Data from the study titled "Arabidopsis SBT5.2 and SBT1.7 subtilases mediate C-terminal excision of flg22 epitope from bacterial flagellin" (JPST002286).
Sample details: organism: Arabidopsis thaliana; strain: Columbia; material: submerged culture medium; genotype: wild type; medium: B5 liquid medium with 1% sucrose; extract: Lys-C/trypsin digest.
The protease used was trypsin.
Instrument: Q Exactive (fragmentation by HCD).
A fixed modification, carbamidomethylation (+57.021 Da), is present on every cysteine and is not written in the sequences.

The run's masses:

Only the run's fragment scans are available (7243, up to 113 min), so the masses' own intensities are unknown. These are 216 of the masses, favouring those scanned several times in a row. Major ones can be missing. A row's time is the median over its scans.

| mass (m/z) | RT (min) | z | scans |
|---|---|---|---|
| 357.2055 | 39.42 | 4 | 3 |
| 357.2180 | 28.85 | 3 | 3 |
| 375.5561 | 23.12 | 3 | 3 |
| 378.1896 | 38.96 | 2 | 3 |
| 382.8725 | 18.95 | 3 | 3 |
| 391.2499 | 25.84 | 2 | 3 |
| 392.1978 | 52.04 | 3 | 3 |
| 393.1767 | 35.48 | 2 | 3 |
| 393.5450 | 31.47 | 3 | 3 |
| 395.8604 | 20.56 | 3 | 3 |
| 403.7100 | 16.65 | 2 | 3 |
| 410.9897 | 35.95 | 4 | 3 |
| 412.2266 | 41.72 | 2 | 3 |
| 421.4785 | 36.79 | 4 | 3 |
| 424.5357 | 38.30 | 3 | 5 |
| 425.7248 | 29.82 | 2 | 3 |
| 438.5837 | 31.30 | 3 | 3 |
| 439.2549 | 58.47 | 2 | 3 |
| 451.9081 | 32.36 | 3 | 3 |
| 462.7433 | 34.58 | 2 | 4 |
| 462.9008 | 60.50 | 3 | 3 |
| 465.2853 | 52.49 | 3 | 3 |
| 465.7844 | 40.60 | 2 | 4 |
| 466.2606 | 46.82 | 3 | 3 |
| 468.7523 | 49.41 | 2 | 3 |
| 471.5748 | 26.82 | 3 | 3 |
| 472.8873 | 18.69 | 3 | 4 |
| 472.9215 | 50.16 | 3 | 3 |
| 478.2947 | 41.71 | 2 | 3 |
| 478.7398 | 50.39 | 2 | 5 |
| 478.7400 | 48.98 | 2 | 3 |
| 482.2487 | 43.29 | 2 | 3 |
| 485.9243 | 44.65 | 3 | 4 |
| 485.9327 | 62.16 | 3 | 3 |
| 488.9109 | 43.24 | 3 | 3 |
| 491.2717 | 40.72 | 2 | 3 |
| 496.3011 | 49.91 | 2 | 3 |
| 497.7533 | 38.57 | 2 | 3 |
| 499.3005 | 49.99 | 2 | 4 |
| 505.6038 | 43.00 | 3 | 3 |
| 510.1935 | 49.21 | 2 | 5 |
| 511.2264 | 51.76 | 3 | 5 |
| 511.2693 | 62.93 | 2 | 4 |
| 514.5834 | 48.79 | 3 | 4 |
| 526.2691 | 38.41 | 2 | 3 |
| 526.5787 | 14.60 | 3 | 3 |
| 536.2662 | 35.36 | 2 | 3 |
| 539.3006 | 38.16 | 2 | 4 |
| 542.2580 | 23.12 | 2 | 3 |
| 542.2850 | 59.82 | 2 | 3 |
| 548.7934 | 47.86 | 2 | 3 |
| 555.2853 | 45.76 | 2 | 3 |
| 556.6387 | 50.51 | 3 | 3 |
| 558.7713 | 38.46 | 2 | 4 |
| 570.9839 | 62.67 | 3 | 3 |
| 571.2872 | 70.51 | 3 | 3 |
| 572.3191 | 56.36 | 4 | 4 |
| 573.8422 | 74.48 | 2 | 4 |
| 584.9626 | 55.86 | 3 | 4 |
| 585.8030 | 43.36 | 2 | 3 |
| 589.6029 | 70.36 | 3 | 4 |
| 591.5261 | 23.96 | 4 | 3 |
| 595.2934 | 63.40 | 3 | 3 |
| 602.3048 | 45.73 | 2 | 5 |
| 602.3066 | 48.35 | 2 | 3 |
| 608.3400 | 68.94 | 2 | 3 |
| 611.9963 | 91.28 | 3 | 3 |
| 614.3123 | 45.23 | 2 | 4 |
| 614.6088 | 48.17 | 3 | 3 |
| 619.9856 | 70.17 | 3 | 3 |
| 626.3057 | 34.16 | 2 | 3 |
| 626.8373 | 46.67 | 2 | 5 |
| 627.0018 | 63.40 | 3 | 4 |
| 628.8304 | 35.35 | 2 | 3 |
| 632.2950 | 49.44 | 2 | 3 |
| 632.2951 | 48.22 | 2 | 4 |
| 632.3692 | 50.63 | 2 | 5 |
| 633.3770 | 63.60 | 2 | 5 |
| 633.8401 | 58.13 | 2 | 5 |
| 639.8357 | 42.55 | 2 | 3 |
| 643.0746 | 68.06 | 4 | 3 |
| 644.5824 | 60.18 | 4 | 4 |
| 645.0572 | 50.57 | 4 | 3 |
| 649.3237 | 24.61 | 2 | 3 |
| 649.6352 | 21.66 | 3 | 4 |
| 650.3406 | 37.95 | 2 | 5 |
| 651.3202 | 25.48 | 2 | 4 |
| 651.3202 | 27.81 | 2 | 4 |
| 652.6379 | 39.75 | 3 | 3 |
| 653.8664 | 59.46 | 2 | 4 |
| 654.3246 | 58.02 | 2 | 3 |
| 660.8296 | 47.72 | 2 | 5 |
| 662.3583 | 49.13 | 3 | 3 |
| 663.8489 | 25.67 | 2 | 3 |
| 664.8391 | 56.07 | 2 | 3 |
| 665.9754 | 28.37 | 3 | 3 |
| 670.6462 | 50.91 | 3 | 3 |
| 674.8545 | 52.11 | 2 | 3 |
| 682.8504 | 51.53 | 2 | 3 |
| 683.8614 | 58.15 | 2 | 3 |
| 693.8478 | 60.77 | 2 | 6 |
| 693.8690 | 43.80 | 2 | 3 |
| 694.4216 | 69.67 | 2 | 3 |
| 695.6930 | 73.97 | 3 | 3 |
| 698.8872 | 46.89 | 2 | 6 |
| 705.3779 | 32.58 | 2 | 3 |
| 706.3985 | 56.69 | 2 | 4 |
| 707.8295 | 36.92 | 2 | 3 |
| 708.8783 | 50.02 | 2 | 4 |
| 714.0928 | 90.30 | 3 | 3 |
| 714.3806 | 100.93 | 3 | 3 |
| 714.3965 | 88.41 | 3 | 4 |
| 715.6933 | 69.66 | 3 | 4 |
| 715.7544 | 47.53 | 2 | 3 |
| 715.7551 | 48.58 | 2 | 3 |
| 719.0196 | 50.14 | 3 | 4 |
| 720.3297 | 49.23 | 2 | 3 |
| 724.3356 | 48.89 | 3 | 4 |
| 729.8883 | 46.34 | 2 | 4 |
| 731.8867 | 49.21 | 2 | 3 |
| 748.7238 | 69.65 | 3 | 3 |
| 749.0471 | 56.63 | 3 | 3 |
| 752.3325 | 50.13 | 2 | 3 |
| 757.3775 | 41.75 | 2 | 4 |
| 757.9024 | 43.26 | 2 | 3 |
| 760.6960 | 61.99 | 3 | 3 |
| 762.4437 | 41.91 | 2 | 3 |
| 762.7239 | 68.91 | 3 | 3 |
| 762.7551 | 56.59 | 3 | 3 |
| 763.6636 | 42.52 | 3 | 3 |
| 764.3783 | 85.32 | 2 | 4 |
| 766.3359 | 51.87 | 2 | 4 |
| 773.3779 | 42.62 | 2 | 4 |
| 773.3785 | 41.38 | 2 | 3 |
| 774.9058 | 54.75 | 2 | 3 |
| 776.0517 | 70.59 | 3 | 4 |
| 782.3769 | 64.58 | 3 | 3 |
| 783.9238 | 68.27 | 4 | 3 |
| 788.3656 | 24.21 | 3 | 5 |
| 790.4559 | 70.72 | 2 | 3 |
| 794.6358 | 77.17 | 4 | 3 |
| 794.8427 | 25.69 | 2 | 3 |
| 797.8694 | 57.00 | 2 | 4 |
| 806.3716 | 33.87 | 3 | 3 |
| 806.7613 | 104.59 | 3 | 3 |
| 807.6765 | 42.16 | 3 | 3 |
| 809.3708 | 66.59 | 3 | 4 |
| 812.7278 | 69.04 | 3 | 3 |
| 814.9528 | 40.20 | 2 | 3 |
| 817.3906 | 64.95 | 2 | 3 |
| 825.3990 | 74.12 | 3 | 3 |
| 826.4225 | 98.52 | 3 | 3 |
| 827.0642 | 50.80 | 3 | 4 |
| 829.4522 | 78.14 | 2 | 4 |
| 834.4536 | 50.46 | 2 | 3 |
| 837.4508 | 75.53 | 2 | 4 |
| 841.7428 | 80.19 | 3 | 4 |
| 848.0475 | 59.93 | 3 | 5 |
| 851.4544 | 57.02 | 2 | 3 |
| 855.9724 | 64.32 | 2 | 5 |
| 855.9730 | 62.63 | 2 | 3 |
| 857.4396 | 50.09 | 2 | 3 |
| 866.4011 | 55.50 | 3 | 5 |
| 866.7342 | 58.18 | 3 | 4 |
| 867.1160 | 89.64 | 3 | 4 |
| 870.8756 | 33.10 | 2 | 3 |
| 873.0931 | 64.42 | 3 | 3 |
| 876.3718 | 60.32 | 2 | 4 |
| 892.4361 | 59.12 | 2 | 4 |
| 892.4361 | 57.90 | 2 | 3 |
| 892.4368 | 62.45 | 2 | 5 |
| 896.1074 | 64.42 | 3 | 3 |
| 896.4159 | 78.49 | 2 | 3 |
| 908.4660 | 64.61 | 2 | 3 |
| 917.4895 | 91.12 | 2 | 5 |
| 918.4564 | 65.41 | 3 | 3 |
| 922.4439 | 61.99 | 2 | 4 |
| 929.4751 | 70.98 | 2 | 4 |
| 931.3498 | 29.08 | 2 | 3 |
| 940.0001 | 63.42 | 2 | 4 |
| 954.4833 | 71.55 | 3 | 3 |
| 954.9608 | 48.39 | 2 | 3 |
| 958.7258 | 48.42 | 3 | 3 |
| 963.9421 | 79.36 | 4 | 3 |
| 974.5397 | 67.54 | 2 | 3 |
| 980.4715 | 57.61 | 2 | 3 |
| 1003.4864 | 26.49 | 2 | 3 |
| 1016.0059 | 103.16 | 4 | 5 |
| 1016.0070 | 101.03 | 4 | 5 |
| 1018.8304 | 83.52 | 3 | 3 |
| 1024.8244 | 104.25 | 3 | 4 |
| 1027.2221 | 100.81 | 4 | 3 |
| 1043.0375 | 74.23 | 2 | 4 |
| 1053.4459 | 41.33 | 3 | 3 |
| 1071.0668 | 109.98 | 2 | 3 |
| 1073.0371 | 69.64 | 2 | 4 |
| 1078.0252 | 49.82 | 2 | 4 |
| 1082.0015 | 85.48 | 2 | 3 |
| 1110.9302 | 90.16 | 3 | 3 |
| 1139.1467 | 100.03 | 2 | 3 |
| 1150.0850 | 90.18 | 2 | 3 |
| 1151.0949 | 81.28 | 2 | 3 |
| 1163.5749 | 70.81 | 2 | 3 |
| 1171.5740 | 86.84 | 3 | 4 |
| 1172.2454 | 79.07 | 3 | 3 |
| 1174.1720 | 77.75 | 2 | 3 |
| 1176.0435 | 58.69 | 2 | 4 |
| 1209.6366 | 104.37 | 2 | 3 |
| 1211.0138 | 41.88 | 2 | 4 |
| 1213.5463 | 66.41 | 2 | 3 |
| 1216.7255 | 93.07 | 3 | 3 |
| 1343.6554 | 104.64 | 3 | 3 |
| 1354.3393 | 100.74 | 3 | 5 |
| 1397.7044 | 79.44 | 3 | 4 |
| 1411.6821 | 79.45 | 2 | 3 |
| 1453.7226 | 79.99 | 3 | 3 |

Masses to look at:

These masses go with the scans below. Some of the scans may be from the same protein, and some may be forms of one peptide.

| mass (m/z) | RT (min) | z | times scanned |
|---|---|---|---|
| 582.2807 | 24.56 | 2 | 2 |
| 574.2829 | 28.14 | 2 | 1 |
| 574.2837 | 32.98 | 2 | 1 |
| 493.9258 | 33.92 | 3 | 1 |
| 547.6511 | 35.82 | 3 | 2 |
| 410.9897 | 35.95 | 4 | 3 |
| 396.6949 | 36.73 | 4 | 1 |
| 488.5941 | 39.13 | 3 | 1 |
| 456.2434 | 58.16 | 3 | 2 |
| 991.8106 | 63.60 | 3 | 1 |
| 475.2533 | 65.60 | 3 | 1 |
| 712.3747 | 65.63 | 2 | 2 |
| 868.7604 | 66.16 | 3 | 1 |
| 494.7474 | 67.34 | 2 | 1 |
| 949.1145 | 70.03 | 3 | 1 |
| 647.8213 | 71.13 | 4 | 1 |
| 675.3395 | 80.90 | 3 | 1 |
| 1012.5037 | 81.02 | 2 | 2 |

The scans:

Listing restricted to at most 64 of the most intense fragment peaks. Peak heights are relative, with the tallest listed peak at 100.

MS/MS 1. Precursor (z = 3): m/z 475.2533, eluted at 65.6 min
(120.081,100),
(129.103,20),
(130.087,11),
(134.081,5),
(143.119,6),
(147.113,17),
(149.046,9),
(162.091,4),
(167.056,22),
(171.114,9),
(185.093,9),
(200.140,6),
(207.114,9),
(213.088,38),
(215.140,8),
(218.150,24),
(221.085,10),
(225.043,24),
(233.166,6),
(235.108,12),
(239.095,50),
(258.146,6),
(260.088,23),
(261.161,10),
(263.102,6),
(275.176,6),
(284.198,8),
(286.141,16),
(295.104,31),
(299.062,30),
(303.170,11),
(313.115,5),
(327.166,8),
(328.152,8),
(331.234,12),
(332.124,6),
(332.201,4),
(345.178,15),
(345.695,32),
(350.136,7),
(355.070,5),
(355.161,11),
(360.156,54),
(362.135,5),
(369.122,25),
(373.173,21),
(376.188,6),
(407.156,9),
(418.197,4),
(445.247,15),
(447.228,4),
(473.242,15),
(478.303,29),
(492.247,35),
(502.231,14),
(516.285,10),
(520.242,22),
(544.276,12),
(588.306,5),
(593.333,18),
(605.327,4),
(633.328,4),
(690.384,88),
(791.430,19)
First choice: FSDGLITPDFLAK (high, 99%)
From: GDSL esterase/lipase 22 (GLL22, Q1H583, Arabidopsis thaliana)
Explained peaks: Imm-F (120.081) | y1-H2O (129.103) | y1-NH3 (130.087) | internal GL-CO (143.119) | y1 (147.113) | internal GL (171.114) | internal PD-CO (185.093) | y2-H2O (200.140) | a2 (207.114) | internal PD (213.088) | internal IT (215.140) | y2 (218.150) | internal FL-CO (233.166) | b2 (235.108) | internal SDG (260.088) | internal FL (261.161) | internal DF (263.102) | internal GLI (284.198) | internal DGL (286.141) | y3 (331.234) | b3-H2O (332.124) | y6²⁺ (345.695) | b3 (350.136) | internal PDF (360.156) | internal SDGL (373.173) | internal DFL (376.188) | b4 (407.156) | internal DFLA (447.228) | internal PDFL (473.242) | y4 (478.303) | a5 (492.247) | b5-H2O (502.231) | b5 (520.242) | internal PDFLA (544.276) | y5 (593.333) | a6 (605.327) | b6 (633.328) | y6 (690.384) | y7 (791.430)

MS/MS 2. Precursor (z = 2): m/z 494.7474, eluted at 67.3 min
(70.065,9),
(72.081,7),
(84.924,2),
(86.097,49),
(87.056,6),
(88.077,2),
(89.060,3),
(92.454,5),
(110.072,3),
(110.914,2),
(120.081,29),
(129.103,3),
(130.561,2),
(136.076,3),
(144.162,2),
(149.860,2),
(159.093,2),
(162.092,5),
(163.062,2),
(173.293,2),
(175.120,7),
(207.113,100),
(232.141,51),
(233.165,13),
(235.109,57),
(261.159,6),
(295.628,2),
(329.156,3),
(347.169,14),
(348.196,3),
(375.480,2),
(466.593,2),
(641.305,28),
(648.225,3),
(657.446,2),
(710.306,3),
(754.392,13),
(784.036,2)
First choice: SFLFFDGR (high, 98%)
From: GDSL esterase/lipase 22 (GLL22, Q1H583, Arabidopsis thaliana) (or a close relative)
Explained peaks: Imm-L/I (86.097) | Imm-F (120.081) | y1 (175.120) | a2 (207.113) | y2 (232.141) | internal FL-CO (233.165) | b2 (235.109) | internal FL (261.159) | y3-H2O (329.156) | y3 (347.169) | b3 (348.196) | y5 (641.305) | y6 (754.392)

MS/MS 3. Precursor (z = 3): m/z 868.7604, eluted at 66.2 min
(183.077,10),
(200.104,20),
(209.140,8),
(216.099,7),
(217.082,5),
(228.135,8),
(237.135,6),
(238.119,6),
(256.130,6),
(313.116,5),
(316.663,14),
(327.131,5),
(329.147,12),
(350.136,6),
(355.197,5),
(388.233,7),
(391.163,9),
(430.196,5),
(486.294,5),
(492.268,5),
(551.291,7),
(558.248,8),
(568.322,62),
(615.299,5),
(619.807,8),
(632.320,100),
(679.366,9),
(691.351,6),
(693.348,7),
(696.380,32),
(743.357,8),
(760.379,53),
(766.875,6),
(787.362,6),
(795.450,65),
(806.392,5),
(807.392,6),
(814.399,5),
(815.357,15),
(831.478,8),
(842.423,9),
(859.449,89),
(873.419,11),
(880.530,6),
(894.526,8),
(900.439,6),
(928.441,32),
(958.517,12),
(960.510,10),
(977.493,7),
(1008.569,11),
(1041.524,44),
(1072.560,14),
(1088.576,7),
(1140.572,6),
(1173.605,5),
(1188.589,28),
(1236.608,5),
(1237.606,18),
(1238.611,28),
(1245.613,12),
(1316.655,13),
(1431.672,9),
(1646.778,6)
First choice: AQEMFAHLLFGADTNVVQPM[Oxidation]NVR (high, 99%)
From: GDSL esterase/lipase 22 (GLL22, Q1H583, Arabidopsis thaliana)
Explained peaks: b2-NH3 (183.077) | b2 (200.104) | internal TN (216.099) | internal DT (217.082) | internal VQ (228.135) | y5²⁺ (316.663) | b3 (329.147) | y3 (388.233) | internal FGAD (391.163) | internal DTNV (430.196) | y5-CH4SO (568.322) | y5-NH3 (615.299) | y5 (632.320) | y6-CH4SO (696.380) | y6-NH3 (743.357) | y6 (760.379) | b14²⁺ (766.875) | a7 (787.362) | y7-CH4SO (795.450) | b7 (815.357) | y7-NH3 (842.423) | y7 (859.449) | b16²⁺ (873.419) | a8 (900.439) | b8 (928.441) | y8 (958.517) | y9-CH4SO (1008.569) | b9 (1041.524) | y9 (1072.560) | y10 (1173.605) | b10 (1188.589) | b11 (1245.613) | b12 (1316.655) | b13 (1431.672) | b15 (1646.778)

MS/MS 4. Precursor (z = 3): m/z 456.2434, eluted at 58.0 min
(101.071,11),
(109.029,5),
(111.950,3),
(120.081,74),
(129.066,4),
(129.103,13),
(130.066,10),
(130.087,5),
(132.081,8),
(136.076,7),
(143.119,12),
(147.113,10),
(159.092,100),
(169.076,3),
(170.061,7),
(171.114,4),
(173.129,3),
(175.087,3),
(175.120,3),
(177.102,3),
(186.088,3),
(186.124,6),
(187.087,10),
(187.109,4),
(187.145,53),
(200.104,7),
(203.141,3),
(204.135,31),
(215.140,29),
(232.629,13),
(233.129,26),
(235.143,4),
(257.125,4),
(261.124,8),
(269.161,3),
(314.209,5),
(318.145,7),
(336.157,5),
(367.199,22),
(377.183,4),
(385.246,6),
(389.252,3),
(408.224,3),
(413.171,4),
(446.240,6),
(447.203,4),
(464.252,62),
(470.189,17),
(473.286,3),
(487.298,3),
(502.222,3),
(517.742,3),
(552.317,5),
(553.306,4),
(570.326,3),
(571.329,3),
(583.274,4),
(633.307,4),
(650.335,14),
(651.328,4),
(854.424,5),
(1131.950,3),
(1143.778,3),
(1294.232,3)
First choice: TLVAQGFWPYGK (high, 99%)
From: GDSL esterase/lipase 22 (GLL22, Q1H583, Arabidopsis thaliana)
Explained peaks: Imm-Q (101.071) | Imm-F (120.081) | y1-H2O (129.103) | y1-NH3 (130.087) | Imm-Y (136.076) | internal VA-CO (143.119) | y1 (147.113) | Imm-W (159.092) | internal VA (171.114) | internal QG (186.088) | y2-H2O (186.124) | y2-NH3 (187.109) | a2 (187.145) | internal AQ (200.104) | y2 (204.135) | b2 (215.140) | y4²⁺ (232.629) | internal PY-CO (233.129) | internal AQG (257.125) | internal PY (261.124) | b3 (314.209) | internal PYG (318.145) | y3 (367.199) | b4 (385.246) | y4-H2O (446.240) | internal WPY (447.203) | y4 (464.252) | b6-H2O (552.317) | b6 (570.326) | y5-NH3 (633.307) | y5 (650.335) | y7 (854.424)

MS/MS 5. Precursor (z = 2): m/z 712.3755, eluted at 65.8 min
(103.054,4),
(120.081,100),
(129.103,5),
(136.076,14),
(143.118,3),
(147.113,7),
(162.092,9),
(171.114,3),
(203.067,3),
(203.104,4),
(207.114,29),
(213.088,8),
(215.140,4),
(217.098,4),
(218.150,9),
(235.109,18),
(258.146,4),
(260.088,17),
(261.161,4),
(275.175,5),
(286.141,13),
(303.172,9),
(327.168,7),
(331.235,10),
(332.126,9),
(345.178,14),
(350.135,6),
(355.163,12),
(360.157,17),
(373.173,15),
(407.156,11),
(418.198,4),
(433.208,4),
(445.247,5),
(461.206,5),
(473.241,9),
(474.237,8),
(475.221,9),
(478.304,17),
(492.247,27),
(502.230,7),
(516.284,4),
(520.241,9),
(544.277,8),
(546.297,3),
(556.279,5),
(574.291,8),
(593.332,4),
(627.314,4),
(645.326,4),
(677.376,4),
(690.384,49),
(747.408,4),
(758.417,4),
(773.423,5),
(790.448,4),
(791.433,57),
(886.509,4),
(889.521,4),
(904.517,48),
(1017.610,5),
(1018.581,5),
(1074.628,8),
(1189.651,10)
Same neutral mass as scan 1, at another charge and at about the same time. Recurring here: scan 1's b5, y1, y2, y3, y4, y5, y6 and y7.
First choice: FSDGLITPDFLAK (high, 99%)
From: GDSL esterase/lipase 22 (GLL22, Q1H583, Arabidopsis thaliana)
Explained peaks: Imm-F (120.081) | y1-H2O (129.103) | internal GL-CO (143.118) | y1 (147.113) | internal GL (171.114) | internal SD (203.067) | a2 (207.114) | internal PD (213.088) | internal IT (215.140) | b2-H2O (217.098) | y2 (218.150) | b2 (235.109) | internal SDG (260.088) | internal FL (261.161) | internal DGL (286.141) | y3 (331.235) | b3-H2O (332.126) | b3 (350.135) | internal PDF (360.157) | internal SDGL (373.173) | b4 (407.156) | internal TPDF (461.206) | internal PDFL (473.241) | y4 (478.304) | a5 (492.247) | b5-H2O (502.230) | b5 (520.241) | internal PDFLA (544.277) | y5 (593.332) | y6 (690.384) | y7-H2O (773.423) | y7 (791.433) | y8-H2O (886.509) | y8 (904.517) | y9 (1017.610) | y10 (1074.628) | y11 (1189.651)

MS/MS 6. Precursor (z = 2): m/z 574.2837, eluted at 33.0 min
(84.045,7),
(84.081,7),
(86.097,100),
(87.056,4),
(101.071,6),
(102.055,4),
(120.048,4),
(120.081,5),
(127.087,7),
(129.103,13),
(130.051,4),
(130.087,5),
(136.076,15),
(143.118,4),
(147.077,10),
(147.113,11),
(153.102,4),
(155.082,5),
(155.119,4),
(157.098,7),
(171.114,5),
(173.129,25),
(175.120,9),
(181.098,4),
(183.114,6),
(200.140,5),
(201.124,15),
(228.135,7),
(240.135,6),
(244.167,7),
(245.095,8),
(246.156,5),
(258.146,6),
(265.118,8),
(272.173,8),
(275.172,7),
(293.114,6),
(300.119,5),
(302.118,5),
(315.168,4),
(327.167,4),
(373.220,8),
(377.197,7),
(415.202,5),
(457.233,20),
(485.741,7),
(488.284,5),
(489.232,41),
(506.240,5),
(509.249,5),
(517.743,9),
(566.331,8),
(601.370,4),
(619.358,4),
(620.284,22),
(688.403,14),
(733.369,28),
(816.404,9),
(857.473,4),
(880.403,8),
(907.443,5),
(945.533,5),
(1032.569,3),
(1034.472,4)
First choice: IGPM[Oxidation]LNEMAR (high, 99%)
From: GDSL esterase/lipase 22 (GLL22, Q1H583, Arabidopsis thaliana)
Explained peaks: Imm-E-H2O (84.045) | Imm-L/I (86.097) | Imm-N (87.056) | Imm-E (102.055) | internal GP-CO (127.087) | a2 (143.118) | b2-H2O (153.102) | internal GP (155.082) | b2 (171.114) | y1 (175.120) | internal LN-CO (200.140) | internal LN (228.135) | internal PM[Oxidation] (245.095) | y2 (246.156) | internal GPM[Oxidation] (302.118) | y3 (377.197) | b4 (415.202) | y8-CH4SO²⁺ (457.233) | y9-CH4SO²⁺ (485.741) | y8²⁺ (489.232) | y4 (506.240) | y9²⁺ (517.743) | y5 (620.284) | y6 (733.369) | y7-CH4SO (816.404) | y7 (880.403) | y9 (1034.472)

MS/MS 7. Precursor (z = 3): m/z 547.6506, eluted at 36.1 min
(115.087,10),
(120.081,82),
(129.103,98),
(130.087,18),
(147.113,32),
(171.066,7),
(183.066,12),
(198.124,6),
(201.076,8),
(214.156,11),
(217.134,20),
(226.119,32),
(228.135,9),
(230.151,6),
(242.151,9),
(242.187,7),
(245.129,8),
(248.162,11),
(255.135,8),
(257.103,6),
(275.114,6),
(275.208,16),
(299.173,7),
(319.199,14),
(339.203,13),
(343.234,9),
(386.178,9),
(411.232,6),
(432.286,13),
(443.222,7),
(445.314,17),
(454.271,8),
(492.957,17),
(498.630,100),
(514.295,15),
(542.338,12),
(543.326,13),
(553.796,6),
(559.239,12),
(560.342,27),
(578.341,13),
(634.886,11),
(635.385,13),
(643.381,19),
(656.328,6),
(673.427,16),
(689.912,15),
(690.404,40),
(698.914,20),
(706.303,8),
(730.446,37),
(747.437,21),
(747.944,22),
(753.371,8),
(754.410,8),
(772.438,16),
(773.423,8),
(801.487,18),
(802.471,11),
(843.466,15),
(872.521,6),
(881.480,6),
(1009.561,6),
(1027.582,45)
First choice: FPQLKPQEIDGIKK (high, 99%)
From: Profilin-1 (PRF1, Q42449, Arabidopsis thaliana)
Explained peaks: Imm-F (120.081) | y1-H2O (129.103) | y1-NH3 (130.087) | y1 (147.113) | internal PQ-CO (198.124) | internal QL-CO (214.156) | a2 (217.134) | internal PQ (226.119) | internal QL (242.151) | internal LK (242.187) | b2 (245.129) | y2 (275.208) | b5-NH3²⁺ (299.173) | internal PQL (339.203) | y4 (445.314) | y13³⁺ (498.630) | y9²⁺ (514.295) | y5 (560.342) | y10²⁺ (578.341) | y11²⁺ (634.886) | y11²⁺ 13C (635.385) | y6 (673.427) | y12-H2O²⁺ (689.912) | y12-NH3²⁺ (690.404) | y12²⁺ (698.914) | y13²⁺ (747.437) | y13²⁺ 13C (747.944) | y7 (802.471) | y9 (1027.582)

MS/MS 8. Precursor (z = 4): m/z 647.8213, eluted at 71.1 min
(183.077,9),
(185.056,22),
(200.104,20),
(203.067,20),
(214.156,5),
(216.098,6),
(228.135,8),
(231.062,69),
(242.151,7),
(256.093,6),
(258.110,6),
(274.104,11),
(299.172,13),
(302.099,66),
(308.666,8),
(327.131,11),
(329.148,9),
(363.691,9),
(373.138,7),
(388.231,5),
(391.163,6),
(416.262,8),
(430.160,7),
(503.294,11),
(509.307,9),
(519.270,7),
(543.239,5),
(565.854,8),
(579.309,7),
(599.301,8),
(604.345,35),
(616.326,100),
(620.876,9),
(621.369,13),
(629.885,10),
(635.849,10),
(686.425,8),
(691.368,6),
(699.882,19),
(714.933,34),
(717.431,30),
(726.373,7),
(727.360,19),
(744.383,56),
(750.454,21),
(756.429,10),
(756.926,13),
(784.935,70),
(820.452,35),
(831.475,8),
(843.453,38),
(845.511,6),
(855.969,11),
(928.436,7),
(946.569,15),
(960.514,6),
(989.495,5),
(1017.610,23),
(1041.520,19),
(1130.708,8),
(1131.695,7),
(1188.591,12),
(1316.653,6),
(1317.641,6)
Compared with scan 3, the neutral mass is about 16.00 Da lighter. Shared peaks include that scan's b2, b3, b8, b9, b10, b12 and y3. Shifted by that mass, divided by the ion's charge: that scan's y5 to 616.326, y5²⁺ to 308.666, y6 to 744.383, y7 to 843.453.
First choice: AQEMFAHLLFGADTNVVQPMNVR (high, 99%)
From: GDSL esterase/lipase 22 (GLL22, Q1H583, Arabidopsis thaliana)
Explained peaks: b2-NH3 (183.077) | b2 (200.104) | y5²⁺ (308.666) | b3 (329.148) | y3 (388.231) | internal FGAD (391.163) | y4 (519.270) | y10²⁺ (579.309) | y5-NH3 (599.301) | y5 (616.326) | y6-NH3 (727.360) | y6 (744.383) | y7 (843.453) | b8 (928.436) | b9 (1041.520) | b10 (1188.591) | b12 (1316.653)

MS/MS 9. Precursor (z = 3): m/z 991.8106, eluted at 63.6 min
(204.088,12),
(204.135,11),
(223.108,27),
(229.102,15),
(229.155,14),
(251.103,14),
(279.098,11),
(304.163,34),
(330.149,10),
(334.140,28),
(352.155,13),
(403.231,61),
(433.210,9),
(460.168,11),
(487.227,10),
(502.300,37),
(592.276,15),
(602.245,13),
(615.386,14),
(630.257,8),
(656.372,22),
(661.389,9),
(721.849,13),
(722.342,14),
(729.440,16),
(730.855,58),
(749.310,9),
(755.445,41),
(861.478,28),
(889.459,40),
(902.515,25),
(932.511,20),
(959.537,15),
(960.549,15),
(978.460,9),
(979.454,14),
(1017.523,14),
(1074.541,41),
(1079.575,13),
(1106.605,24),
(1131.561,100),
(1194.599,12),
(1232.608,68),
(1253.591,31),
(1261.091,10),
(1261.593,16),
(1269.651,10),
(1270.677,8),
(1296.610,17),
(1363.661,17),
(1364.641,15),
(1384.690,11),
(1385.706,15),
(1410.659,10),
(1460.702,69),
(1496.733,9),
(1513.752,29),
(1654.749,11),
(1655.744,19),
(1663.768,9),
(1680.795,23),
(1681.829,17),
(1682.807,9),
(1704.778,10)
First choice: KTNQALVFGFYDEPMTGGQCNLVVER (high, 99%)
From: Profilin-1 (PRF1, Q42449, Arabidopsis thaliana)
Explained peaks: internal PM (229.102) | internal YD-CO (251.103) | internal YD (279.098) | y2 (304.163) | internal PMT (330.149) | y3 (403.231) | y4 (502.300) | y5 (615.386) | b6 (656.372) | y13-H2O²⁺ (721.849) | y13-NH3²⁺ (722.342) | y13²⁺ (730.855) | b7 (755.445) | y7 (889.459) | b8 (902.515) | b9 (959.537) | b9 13C (960.549) | y8 (1017.523) | y9 (1074.541) | b10 (1106.605) | y10 (1131.561) | y11 (1232.608) | y12 (1363.661) | b12 (1384.690) | y13 (1460.702) | b13 (1513.752) | y15 (1704.778)

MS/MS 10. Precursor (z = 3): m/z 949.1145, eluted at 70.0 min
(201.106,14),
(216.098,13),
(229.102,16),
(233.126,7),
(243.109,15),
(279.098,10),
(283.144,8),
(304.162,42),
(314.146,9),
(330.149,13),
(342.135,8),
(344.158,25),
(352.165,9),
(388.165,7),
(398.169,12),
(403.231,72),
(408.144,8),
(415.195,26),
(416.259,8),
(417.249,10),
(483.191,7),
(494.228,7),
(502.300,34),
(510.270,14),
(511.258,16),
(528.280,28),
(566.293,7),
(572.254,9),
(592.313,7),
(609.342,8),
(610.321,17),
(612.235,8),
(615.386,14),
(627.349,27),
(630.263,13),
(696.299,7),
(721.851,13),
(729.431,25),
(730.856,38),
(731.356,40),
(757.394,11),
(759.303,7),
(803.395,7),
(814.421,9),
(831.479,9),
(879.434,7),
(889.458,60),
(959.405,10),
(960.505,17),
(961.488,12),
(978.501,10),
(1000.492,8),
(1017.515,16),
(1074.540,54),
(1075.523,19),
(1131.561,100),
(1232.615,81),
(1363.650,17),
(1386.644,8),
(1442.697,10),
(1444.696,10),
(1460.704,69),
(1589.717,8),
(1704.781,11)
Relative to scan 9, the neutral mass is about 128.09 Da lighter. The peaks in common include that scan's y8, y9, y10, y11, y12, y13, y13²⁺ and y15. Moved by the same mass: scan 9's b6 to 528.280 (b5 here), b7 to 627.349 (b6 here), b10 to 978.501 (b9 here).
First choice: TNQALVFGFYDEPMTGGQCNLVVER (high, 99%)
From: Profilin-1 (PRF1, Q42449, Arabidopsis thaliana)
Explained peaks: internal PM-CO (201.106) | b2 (216.098) | internal PM (229.102) | internal NQ (243.109) | internal YD (279.098) | y2 (304.162) | internal NQA (314.146) | internal PMT (330.149) | b3 (344.158) | internal FGF (352.165) | internal CNL (388.165) | b4-NH3 (398.169) | y3 (403.231) | internal YDE (408.144) | b4 (415.195) | internal LVFG (417.249) | internal GFYD (483.191) | y4 (502.300) | b5-H2O (510.270) | b5-NH3 (511.258) | b5 (528.280) | internal PMTGGQ (572.254) | b6-H2O (609.342) | b6-NH3 (610.321) | y5 (615.386) | b6 (627.349) | y13-H2O²⁺ (721.851) | y6 (729.431) | y13²⁺ (730.856) | y13²⁺ 13C (731.356) | b7-NH3 (757.394) | y7 (889.458) | b9-H2O (960.505) | b9-NH3 (961.488) | b9 (978.501) | y8-NH3 (1000.492) | y8 (1017.515) | y9 (1074.540) | y10 (1131.561) | y11 (1232.615) | y12 (1363.650) | y13-H2O (1442.697) | y13 (1460.704) | y15 (1704.781)

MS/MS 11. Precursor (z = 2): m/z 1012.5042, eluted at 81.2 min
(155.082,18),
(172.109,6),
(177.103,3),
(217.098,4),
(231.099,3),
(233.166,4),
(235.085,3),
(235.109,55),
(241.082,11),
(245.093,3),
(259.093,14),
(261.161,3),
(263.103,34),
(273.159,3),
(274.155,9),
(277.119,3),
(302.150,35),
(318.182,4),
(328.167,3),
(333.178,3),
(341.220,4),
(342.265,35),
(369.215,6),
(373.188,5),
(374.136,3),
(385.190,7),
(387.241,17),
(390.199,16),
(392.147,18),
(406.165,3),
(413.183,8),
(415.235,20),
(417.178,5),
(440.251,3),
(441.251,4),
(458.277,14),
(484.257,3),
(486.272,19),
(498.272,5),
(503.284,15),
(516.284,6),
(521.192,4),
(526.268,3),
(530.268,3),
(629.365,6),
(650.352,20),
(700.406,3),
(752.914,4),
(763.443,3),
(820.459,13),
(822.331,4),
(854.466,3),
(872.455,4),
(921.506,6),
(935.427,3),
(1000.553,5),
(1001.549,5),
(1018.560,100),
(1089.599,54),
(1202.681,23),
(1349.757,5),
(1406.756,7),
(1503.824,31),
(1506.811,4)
First choice: DFEEPGFLAPTGLFLGGEK (high, 99%)
From: Profilin-1 (PRF1, Q42449, Arabidopsis thaliana)
Explained peaks: internal PG (155.082) | internal EE-CO (231.099) | internal FL-CO (233.166) | a2 (235.109) | internal EE-H2O (241.082) | b2-H2O (245.093) | internal EE (259.093) | internal FL (261.161) | b2 (263.103) | internal FE (277.119) | internal PGF (302.150) | internal GFL (318.182) | y3 (333.178) | internal PTGL (369.215) | b3-H2O (374.136) | y4 (390.199) | b3 (392.147) | internal FEE (406.165) | internal PGFL (415.235) | internal PGFLA (486.272) | y5 (503.284) | internal PTGLF (516.284) | b4 (521.192) | internal PTGLFL (629.365) | y6 (650.352) | y7 (763.443) | y8 (820.459) | b7 (822.331) | y17-H2O²⁺ (872.455) | y9 (921.506) | y10-H2O (1000.553) | y10-H2O 13C (1001.549) | y10 (1018.560) | y11 (1089.599) | y12 (1202.681) | y13 (1349.757) | y15 (1503.824)

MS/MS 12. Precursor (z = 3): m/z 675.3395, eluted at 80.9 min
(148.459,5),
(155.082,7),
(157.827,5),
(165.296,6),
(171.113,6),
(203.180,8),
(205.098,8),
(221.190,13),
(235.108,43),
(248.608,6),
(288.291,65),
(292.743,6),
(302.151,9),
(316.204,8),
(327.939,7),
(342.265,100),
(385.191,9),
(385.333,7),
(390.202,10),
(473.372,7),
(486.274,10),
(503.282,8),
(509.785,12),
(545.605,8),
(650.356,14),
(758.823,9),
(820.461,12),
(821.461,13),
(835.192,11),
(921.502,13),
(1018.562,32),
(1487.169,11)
The same neutral mass as scan 11, in a different charge state and at about the same time. The peaks in common include that scan's y4, y5, y6, y8, y9 and y10.
First choice: DFEEPGFLAPTGLFLGGEK (fairly high, 90%)
From: Profilin-1 (PRF1, Q42449, Arabidopsis thaliana)
Explained peaks: a2 (235.108) | internal PGF (302.151) | y4 (390.202) | internal PGFLA (486.274) | y5 (503.282) | y10²⁺ (509.785) | y6 (650.356) | y8 (820.461) | y8 13C (821.461) | y9 (921.502) | y10 (1018.562)

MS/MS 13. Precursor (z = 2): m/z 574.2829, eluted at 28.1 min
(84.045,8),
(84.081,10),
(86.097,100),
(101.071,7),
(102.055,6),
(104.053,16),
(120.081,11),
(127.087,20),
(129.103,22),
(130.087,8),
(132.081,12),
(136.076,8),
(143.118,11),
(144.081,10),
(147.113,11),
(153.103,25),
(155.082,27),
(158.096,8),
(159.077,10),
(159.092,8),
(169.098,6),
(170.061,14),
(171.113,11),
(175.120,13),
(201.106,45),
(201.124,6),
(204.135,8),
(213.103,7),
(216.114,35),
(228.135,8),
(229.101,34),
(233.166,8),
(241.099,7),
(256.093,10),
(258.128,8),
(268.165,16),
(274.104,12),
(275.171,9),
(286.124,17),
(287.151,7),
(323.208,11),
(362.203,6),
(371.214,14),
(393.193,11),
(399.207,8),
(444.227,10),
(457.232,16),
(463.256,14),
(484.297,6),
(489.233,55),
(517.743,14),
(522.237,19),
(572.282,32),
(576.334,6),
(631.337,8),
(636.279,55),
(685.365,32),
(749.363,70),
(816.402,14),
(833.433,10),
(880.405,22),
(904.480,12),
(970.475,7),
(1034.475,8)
The same precursor as scan 6, but 5 min earlier. A modification may sit on another residue here, which would move the fragments between the two sites. The peaks in common include scan 6's b2, y1, y7, y8²⁺, y9 and y9²⁺.
First choice: IGPMLNEM[Oxidation]AR (high, 99%)
From: GDSL esterase/lipase 22 (GLL22, Q1H583, Arabidopsis thaliana)
Explained peaks: Imm-E-H2O (84.045) | Imm-L/I (86.097) | Imm-E (102.055) | Imm-M (104.053) | internal GP-CO (127.087) | a2 (143.118) | b2-H2O (153.103) | internal GP (155.082) | b2 (171.113) | y1 (175.120) | internal PM-CO (201.106) | internal LN (228.135) | internal PM (229.101) | b3 (268.165) | internal GPM (286.124) | a4 (371.214) | y3 (393.193) | b4 (399.207) | y8-CH4SO²⁺ (457.232) | y8²⁺ (489.233) | y9²⁺ (517.743) | y4 (522.237) | y5-CH4SO (572.282) | y5 (636.279) | y6-CH4SO (685.365) | y6 (749.363) | y7-CH4SO (816.402) | y7 (880.405) | y9-CH4SO (970.475) | y9 (1034.475)

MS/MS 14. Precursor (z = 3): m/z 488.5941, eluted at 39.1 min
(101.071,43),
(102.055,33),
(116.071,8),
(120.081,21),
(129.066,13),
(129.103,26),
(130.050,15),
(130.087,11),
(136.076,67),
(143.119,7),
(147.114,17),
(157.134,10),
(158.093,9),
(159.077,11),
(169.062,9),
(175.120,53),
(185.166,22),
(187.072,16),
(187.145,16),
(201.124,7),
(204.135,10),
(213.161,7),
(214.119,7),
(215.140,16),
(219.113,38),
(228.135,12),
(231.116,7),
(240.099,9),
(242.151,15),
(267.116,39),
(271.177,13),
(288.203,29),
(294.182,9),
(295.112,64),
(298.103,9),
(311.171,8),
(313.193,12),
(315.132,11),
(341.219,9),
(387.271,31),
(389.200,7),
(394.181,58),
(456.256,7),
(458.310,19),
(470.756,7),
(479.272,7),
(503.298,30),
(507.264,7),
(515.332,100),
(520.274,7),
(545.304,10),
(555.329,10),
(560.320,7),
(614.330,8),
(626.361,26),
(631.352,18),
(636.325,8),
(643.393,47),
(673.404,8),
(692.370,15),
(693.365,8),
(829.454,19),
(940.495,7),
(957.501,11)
First choice: YMVIQGEQGAVIR (high, 99%)
From: Profilin-1 (PRF1, Q42449, Arabidopsis thaliana)
Explained peaks: Imm-Q (101.071) | Imm-E (102.055) | internal GA (129.066) | Imm-Y (136.076) | y1-NH3 (158.093) | internal GE-CO (159.077) | internal GE-H2O (169.062) | y1 (175.120) | internal VI-CO (185.166) | internal GE (187.072) | internal VI (213.161) | internal GAV (228.135) | internal MV (231.116) | internal IQ (242.151) | a2 (267.116) | y2-NH3 (271.177) | y2 (288.203) | b2 (295.112) | internal QGE (315.132) | internal VIQ (341.219) | y3 (387.271) | b3 (394.181) | y4 (458.310) | a4 (479.272) | b4 (507.264) | y5 (515.332) | y6-NH3 (626.361) | y6 (643.393) | y8 (829.454) | y9-NH3 (940.495)

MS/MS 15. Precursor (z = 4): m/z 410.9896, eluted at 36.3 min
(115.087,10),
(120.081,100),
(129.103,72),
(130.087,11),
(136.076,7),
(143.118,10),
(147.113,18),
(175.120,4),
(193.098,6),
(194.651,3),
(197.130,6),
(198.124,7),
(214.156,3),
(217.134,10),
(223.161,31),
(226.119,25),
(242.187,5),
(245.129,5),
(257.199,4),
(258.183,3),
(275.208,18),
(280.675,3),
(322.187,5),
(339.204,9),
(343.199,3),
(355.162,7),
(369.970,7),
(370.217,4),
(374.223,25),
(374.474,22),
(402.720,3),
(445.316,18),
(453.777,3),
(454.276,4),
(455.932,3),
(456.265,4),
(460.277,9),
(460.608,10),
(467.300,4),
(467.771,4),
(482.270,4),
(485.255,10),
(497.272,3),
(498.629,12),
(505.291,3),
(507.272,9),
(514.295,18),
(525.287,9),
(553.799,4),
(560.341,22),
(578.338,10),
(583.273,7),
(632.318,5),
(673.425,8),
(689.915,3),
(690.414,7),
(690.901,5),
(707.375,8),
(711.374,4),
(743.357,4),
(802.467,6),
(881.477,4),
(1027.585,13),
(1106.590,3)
Same neutral mass as scan 7, in a different charge state and at about the same time. The peaks in common include scan 7's y4, y5, y6, y7, y9, y9²⁺, y10²⁺ and y13³⁺.
First choice: FPQLKPQEIDGIKK (high, 99%)
From: Profilin-1 (PRF1, Q42449, Arabidopsis thaliana)
Explained peaks: Imm-F (120.081) | y1-H2O (129.103) | y1-NH3 (130.087) | y1 (147.113) | y3²⁺ (194.651) | internal PQ-CO (198.124) | a2 (217.134) | y4²⁺ (223.161) | internal PQ (226.119) | internal LK (242.187) | b2 (245.129) | y2-H2O (257.199) | y2-NH3 (258.183) | y2 (275.208) | y5²⁺ (280.675) | internal PQL (339.204) | y9³⁺ (343.199) | internal PQE (355.162) | y13⁴⁺ (374.223) | y13⁴⁺ 13C (374.474) | y4 (445.316) | internal PQLK (467.300) | y13³⁺ (498.629) | y9-H2O²⁺ (505.291) | y9²⁺ (514.295) | y5 (560.341) | y10²⁺ (578.338) | internal PQEID (583.273) | y6 (673.425) | y12-H2O²⁺ (689.915) | y7 (802.467) | y9 (1027.585)

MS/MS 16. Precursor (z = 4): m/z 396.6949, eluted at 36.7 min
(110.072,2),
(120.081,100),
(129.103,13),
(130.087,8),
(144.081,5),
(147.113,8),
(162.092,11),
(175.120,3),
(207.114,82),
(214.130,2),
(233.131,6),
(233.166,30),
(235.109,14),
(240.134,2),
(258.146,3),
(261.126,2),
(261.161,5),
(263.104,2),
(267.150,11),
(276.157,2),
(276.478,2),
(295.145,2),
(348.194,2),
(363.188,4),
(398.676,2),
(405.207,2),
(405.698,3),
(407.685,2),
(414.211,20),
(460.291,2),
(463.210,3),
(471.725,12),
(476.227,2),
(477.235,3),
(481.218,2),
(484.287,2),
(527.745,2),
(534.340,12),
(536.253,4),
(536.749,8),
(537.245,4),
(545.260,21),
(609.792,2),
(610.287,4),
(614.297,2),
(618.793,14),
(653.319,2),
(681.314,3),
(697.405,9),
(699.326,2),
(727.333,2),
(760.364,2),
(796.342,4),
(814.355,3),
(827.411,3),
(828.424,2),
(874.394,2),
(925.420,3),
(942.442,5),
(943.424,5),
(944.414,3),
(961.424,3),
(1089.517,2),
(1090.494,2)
Relative to scan 2, this peptide measures about 595.27 Da heavier. Recurring here: scan 2's b2 and b3. Moved by the same mass: that scan's y2 to 827.411 (y7 here), y3 to 942.442 (y8 here).
First choice: SFLFFDGRHNSEK (high, 99%)
From: GDSL esterase/lipase 22 (GLL22, Q1H583, Arabidopsis thaliana)
Explained peaks: Imm-H (110.072) | Imm-F (120.081) | y1-H2O (129.103) | y1-NH3 (130.087) | y1 (147.113) | a2 (207.114) | internal GR (214.130) | internal FL-CO (233.166) | b2 (235.109) | y2-H2O (258.146) | internal FL (261.161) | internal FD (263.104) | internal FF-CO (267.150) | y2 (276.157) | y7³⁺ (276.478) | internal FF (295.145) | b3 (348.194) | y3 (363.188) | y7-H2O²⁺ (405.207) | y7-NH3²⁺ (405.698) | y7²⁺ (414.211) | y8-NH3²⁺ (463.210) | y8²⁺ (471.725) | internal FDGR (476.227) | y4 (477.235) | y9-H2O²⁺ (536.253) | y9-NH3²⁺ (536.749) | y9²⁺ (545.260) | y10-H2O²⁺ (609.792) | y10-NH3²⁺ (610.287) | y5 (614.297) | y10²⁺ (618.793) | y7 (827.411) | y8-NH3 (925.420) | y8 (942.442) | y9 (1089.517)

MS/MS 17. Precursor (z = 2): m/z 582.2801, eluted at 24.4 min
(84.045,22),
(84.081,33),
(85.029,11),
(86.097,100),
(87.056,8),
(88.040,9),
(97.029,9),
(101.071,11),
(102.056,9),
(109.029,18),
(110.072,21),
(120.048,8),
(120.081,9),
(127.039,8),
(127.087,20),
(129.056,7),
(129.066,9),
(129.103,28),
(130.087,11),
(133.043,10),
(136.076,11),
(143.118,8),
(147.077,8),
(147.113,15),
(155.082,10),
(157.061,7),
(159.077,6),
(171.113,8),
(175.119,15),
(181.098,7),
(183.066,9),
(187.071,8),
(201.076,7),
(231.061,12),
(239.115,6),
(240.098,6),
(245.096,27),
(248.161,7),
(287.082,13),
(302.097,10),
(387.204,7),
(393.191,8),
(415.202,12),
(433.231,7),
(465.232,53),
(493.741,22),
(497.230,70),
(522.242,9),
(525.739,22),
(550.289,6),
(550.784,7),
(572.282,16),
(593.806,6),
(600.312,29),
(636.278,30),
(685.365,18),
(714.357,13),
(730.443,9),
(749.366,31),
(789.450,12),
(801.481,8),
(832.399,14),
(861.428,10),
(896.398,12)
Relative to scan 6, the neutral mass is about 15.99 Da heavier. Recurring here: scan 6's b2, b4 and y1. Shifted by that mass, divided by the ion's charge: scan 6's y3 to 393.191, y5 to 636.278, y6 to 749.366, y7 to 896.398, y8²⁺ to 497.230.
First choice: IGPM[Oxidation]LNEM[Oxidation]AR (high, 99%)
From: GDSL esterase/lipase 22 (GLL22, Q1H583, Arabidopsis thaliana)
Explained peaks: Imm-E-H2O (84.045) | Imm-L/I (86.097) | Imm-N (87.056) | Imm-E (102.056) | a2 (143.118) | b2 (171.113) | y1 (175.119) | a4 (387.204) | y3 (393.191) | b4 (415.202) | y8-CH4SO²⁺ (465.232) | y9-CH4SO²⁺ (493.741) | y8²⁺ (497.230) | y9²⁺ (525.739) | y5-CH4SO (572.282) | y5 (636.278) | y6-CH4SO (685.365) | y6 (749.366) | y7-CH4SO (832.399) | y7 (896.398)

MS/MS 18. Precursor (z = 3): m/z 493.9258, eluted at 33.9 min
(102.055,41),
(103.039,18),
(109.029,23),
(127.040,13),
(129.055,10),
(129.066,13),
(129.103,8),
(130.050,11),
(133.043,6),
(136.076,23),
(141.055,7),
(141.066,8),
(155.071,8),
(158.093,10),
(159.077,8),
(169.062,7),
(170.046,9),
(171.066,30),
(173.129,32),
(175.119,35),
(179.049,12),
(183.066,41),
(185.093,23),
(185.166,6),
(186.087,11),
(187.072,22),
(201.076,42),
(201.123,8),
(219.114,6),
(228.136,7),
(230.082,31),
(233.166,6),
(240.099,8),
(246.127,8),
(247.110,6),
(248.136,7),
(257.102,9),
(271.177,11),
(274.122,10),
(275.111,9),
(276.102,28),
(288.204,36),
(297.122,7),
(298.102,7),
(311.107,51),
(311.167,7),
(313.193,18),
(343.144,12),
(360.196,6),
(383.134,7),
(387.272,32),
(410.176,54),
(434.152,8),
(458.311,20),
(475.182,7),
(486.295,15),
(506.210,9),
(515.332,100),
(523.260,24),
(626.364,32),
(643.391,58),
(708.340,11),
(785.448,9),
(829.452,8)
Relative to scan 14, the neutral mass is about 16.00 Da heavier. The peaks in common include that scan's y1, y2, y3, y4, y5, y6 and y8. Shifted by that mass: that scan's b2 to 311.107, b3 to 410.176, b4 to 523.260.
First choice: YM[Oxidation]VIQGEQGAVIR (high, 99%)
From: Profilin-1 (PRF1, Q42449, Arabidopsis thaliana)
Explained peaks: Imm-E (102.055) | internal GA (129.066) | Imm-Y (136.076) | y1-NH3 (158.093) | internal GE-CO (159.077) | internal GE-H2O (169.062) | y1 (175.119) | internal QG (186.087) | internal GE (187.072) | internal GAV (228.136) | b2-CH4SO (247.110) | y2-NH3 (271.177) | y2 (288.204) | b2 (311.107) | internal M[Oxidation]VI (360.196) | y3 (387.272) | b3 (410.176) | y4 (458.311) | y5 (515.332) | b4 (523.260) | y6-NH3 (626.364) | y6 (643.391) | b6 (708.340) | y8 (829.452)

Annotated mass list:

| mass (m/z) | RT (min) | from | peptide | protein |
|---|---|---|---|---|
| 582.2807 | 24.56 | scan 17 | IGPM[Oxidation]LNEM[Oxidation]AR | GLL22 |
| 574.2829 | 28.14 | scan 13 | IGPMLNEM[Oxidation]AR | GLL22 |
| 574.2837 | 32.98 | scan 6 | IGPM[Oxidation]LNEMAR | GLL22 |
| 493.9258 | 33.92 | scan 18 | YM[Oxidation]VIQGEQGAVIR | PRF1 |
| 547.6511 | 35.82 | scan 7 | FPQLKPQEIDGIKK | PRF1 |
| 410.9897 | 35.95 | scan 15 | FPQLKPQEIDGIKK | PRF1 |
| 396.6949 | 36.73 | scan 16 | SFLFFDGRHNSEK | GLL22 |
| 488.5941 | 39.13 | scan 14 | YMVIQGEQGAVIR | PRF1 |
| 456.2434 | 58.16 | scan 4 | TLVAQGFWPYGK | GLL22 |
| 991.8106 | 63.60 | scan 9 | KTNQALVFGFYDEPMTGGQCNLVVER | PRF1 |
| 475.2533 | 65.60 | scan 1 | FSDGLITPDFLAK | GLL22 |
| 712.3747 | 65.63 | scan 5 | FSDGLITPDFLAK | GLL22 |
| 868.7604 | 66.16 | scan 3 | AQEMFAHLLFGADTNVVQPM[Oxidation]NVR | GLL22 |
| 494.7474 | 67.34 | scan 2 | SFLFFDGR | GLL22 (or a close relative) |
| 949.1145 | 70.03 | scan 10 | TNQALVFGFYDEPMTGGQCNLVVER | PRF1 |
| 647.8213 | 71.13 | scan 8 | AQEMFAHLLFGADTNVVQPMNVR | GLL22 |
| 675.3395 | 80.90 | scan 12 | DFEEPGFLAPTGLFLGGEK | PRF1 |
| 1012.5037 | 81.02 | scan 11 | DFEEPGFLAPTGLFLGGEK | PRF1 |

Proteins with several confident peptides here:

- Scans 1, 2, 3, 4, 5, 6, 8, 13, 16 and 17: 6 peptides of GDSL esterase/lipase 22 (GLL22, Q1H583, Arabidopsis thaliana). These scans cover residues 56-67, 76-88, 244-253 and 317-352 of its 391 residues. 1 of the peptides could also come from a close relative.
- Scans 7, 9, 10, 11, 12, 14, 15 and 18: 5 peptides of Profilin-1 (PRF1, Q42449, Arabidopsis thaliana). These scans cover residues 39-84 and 96-121 of its 131 residues.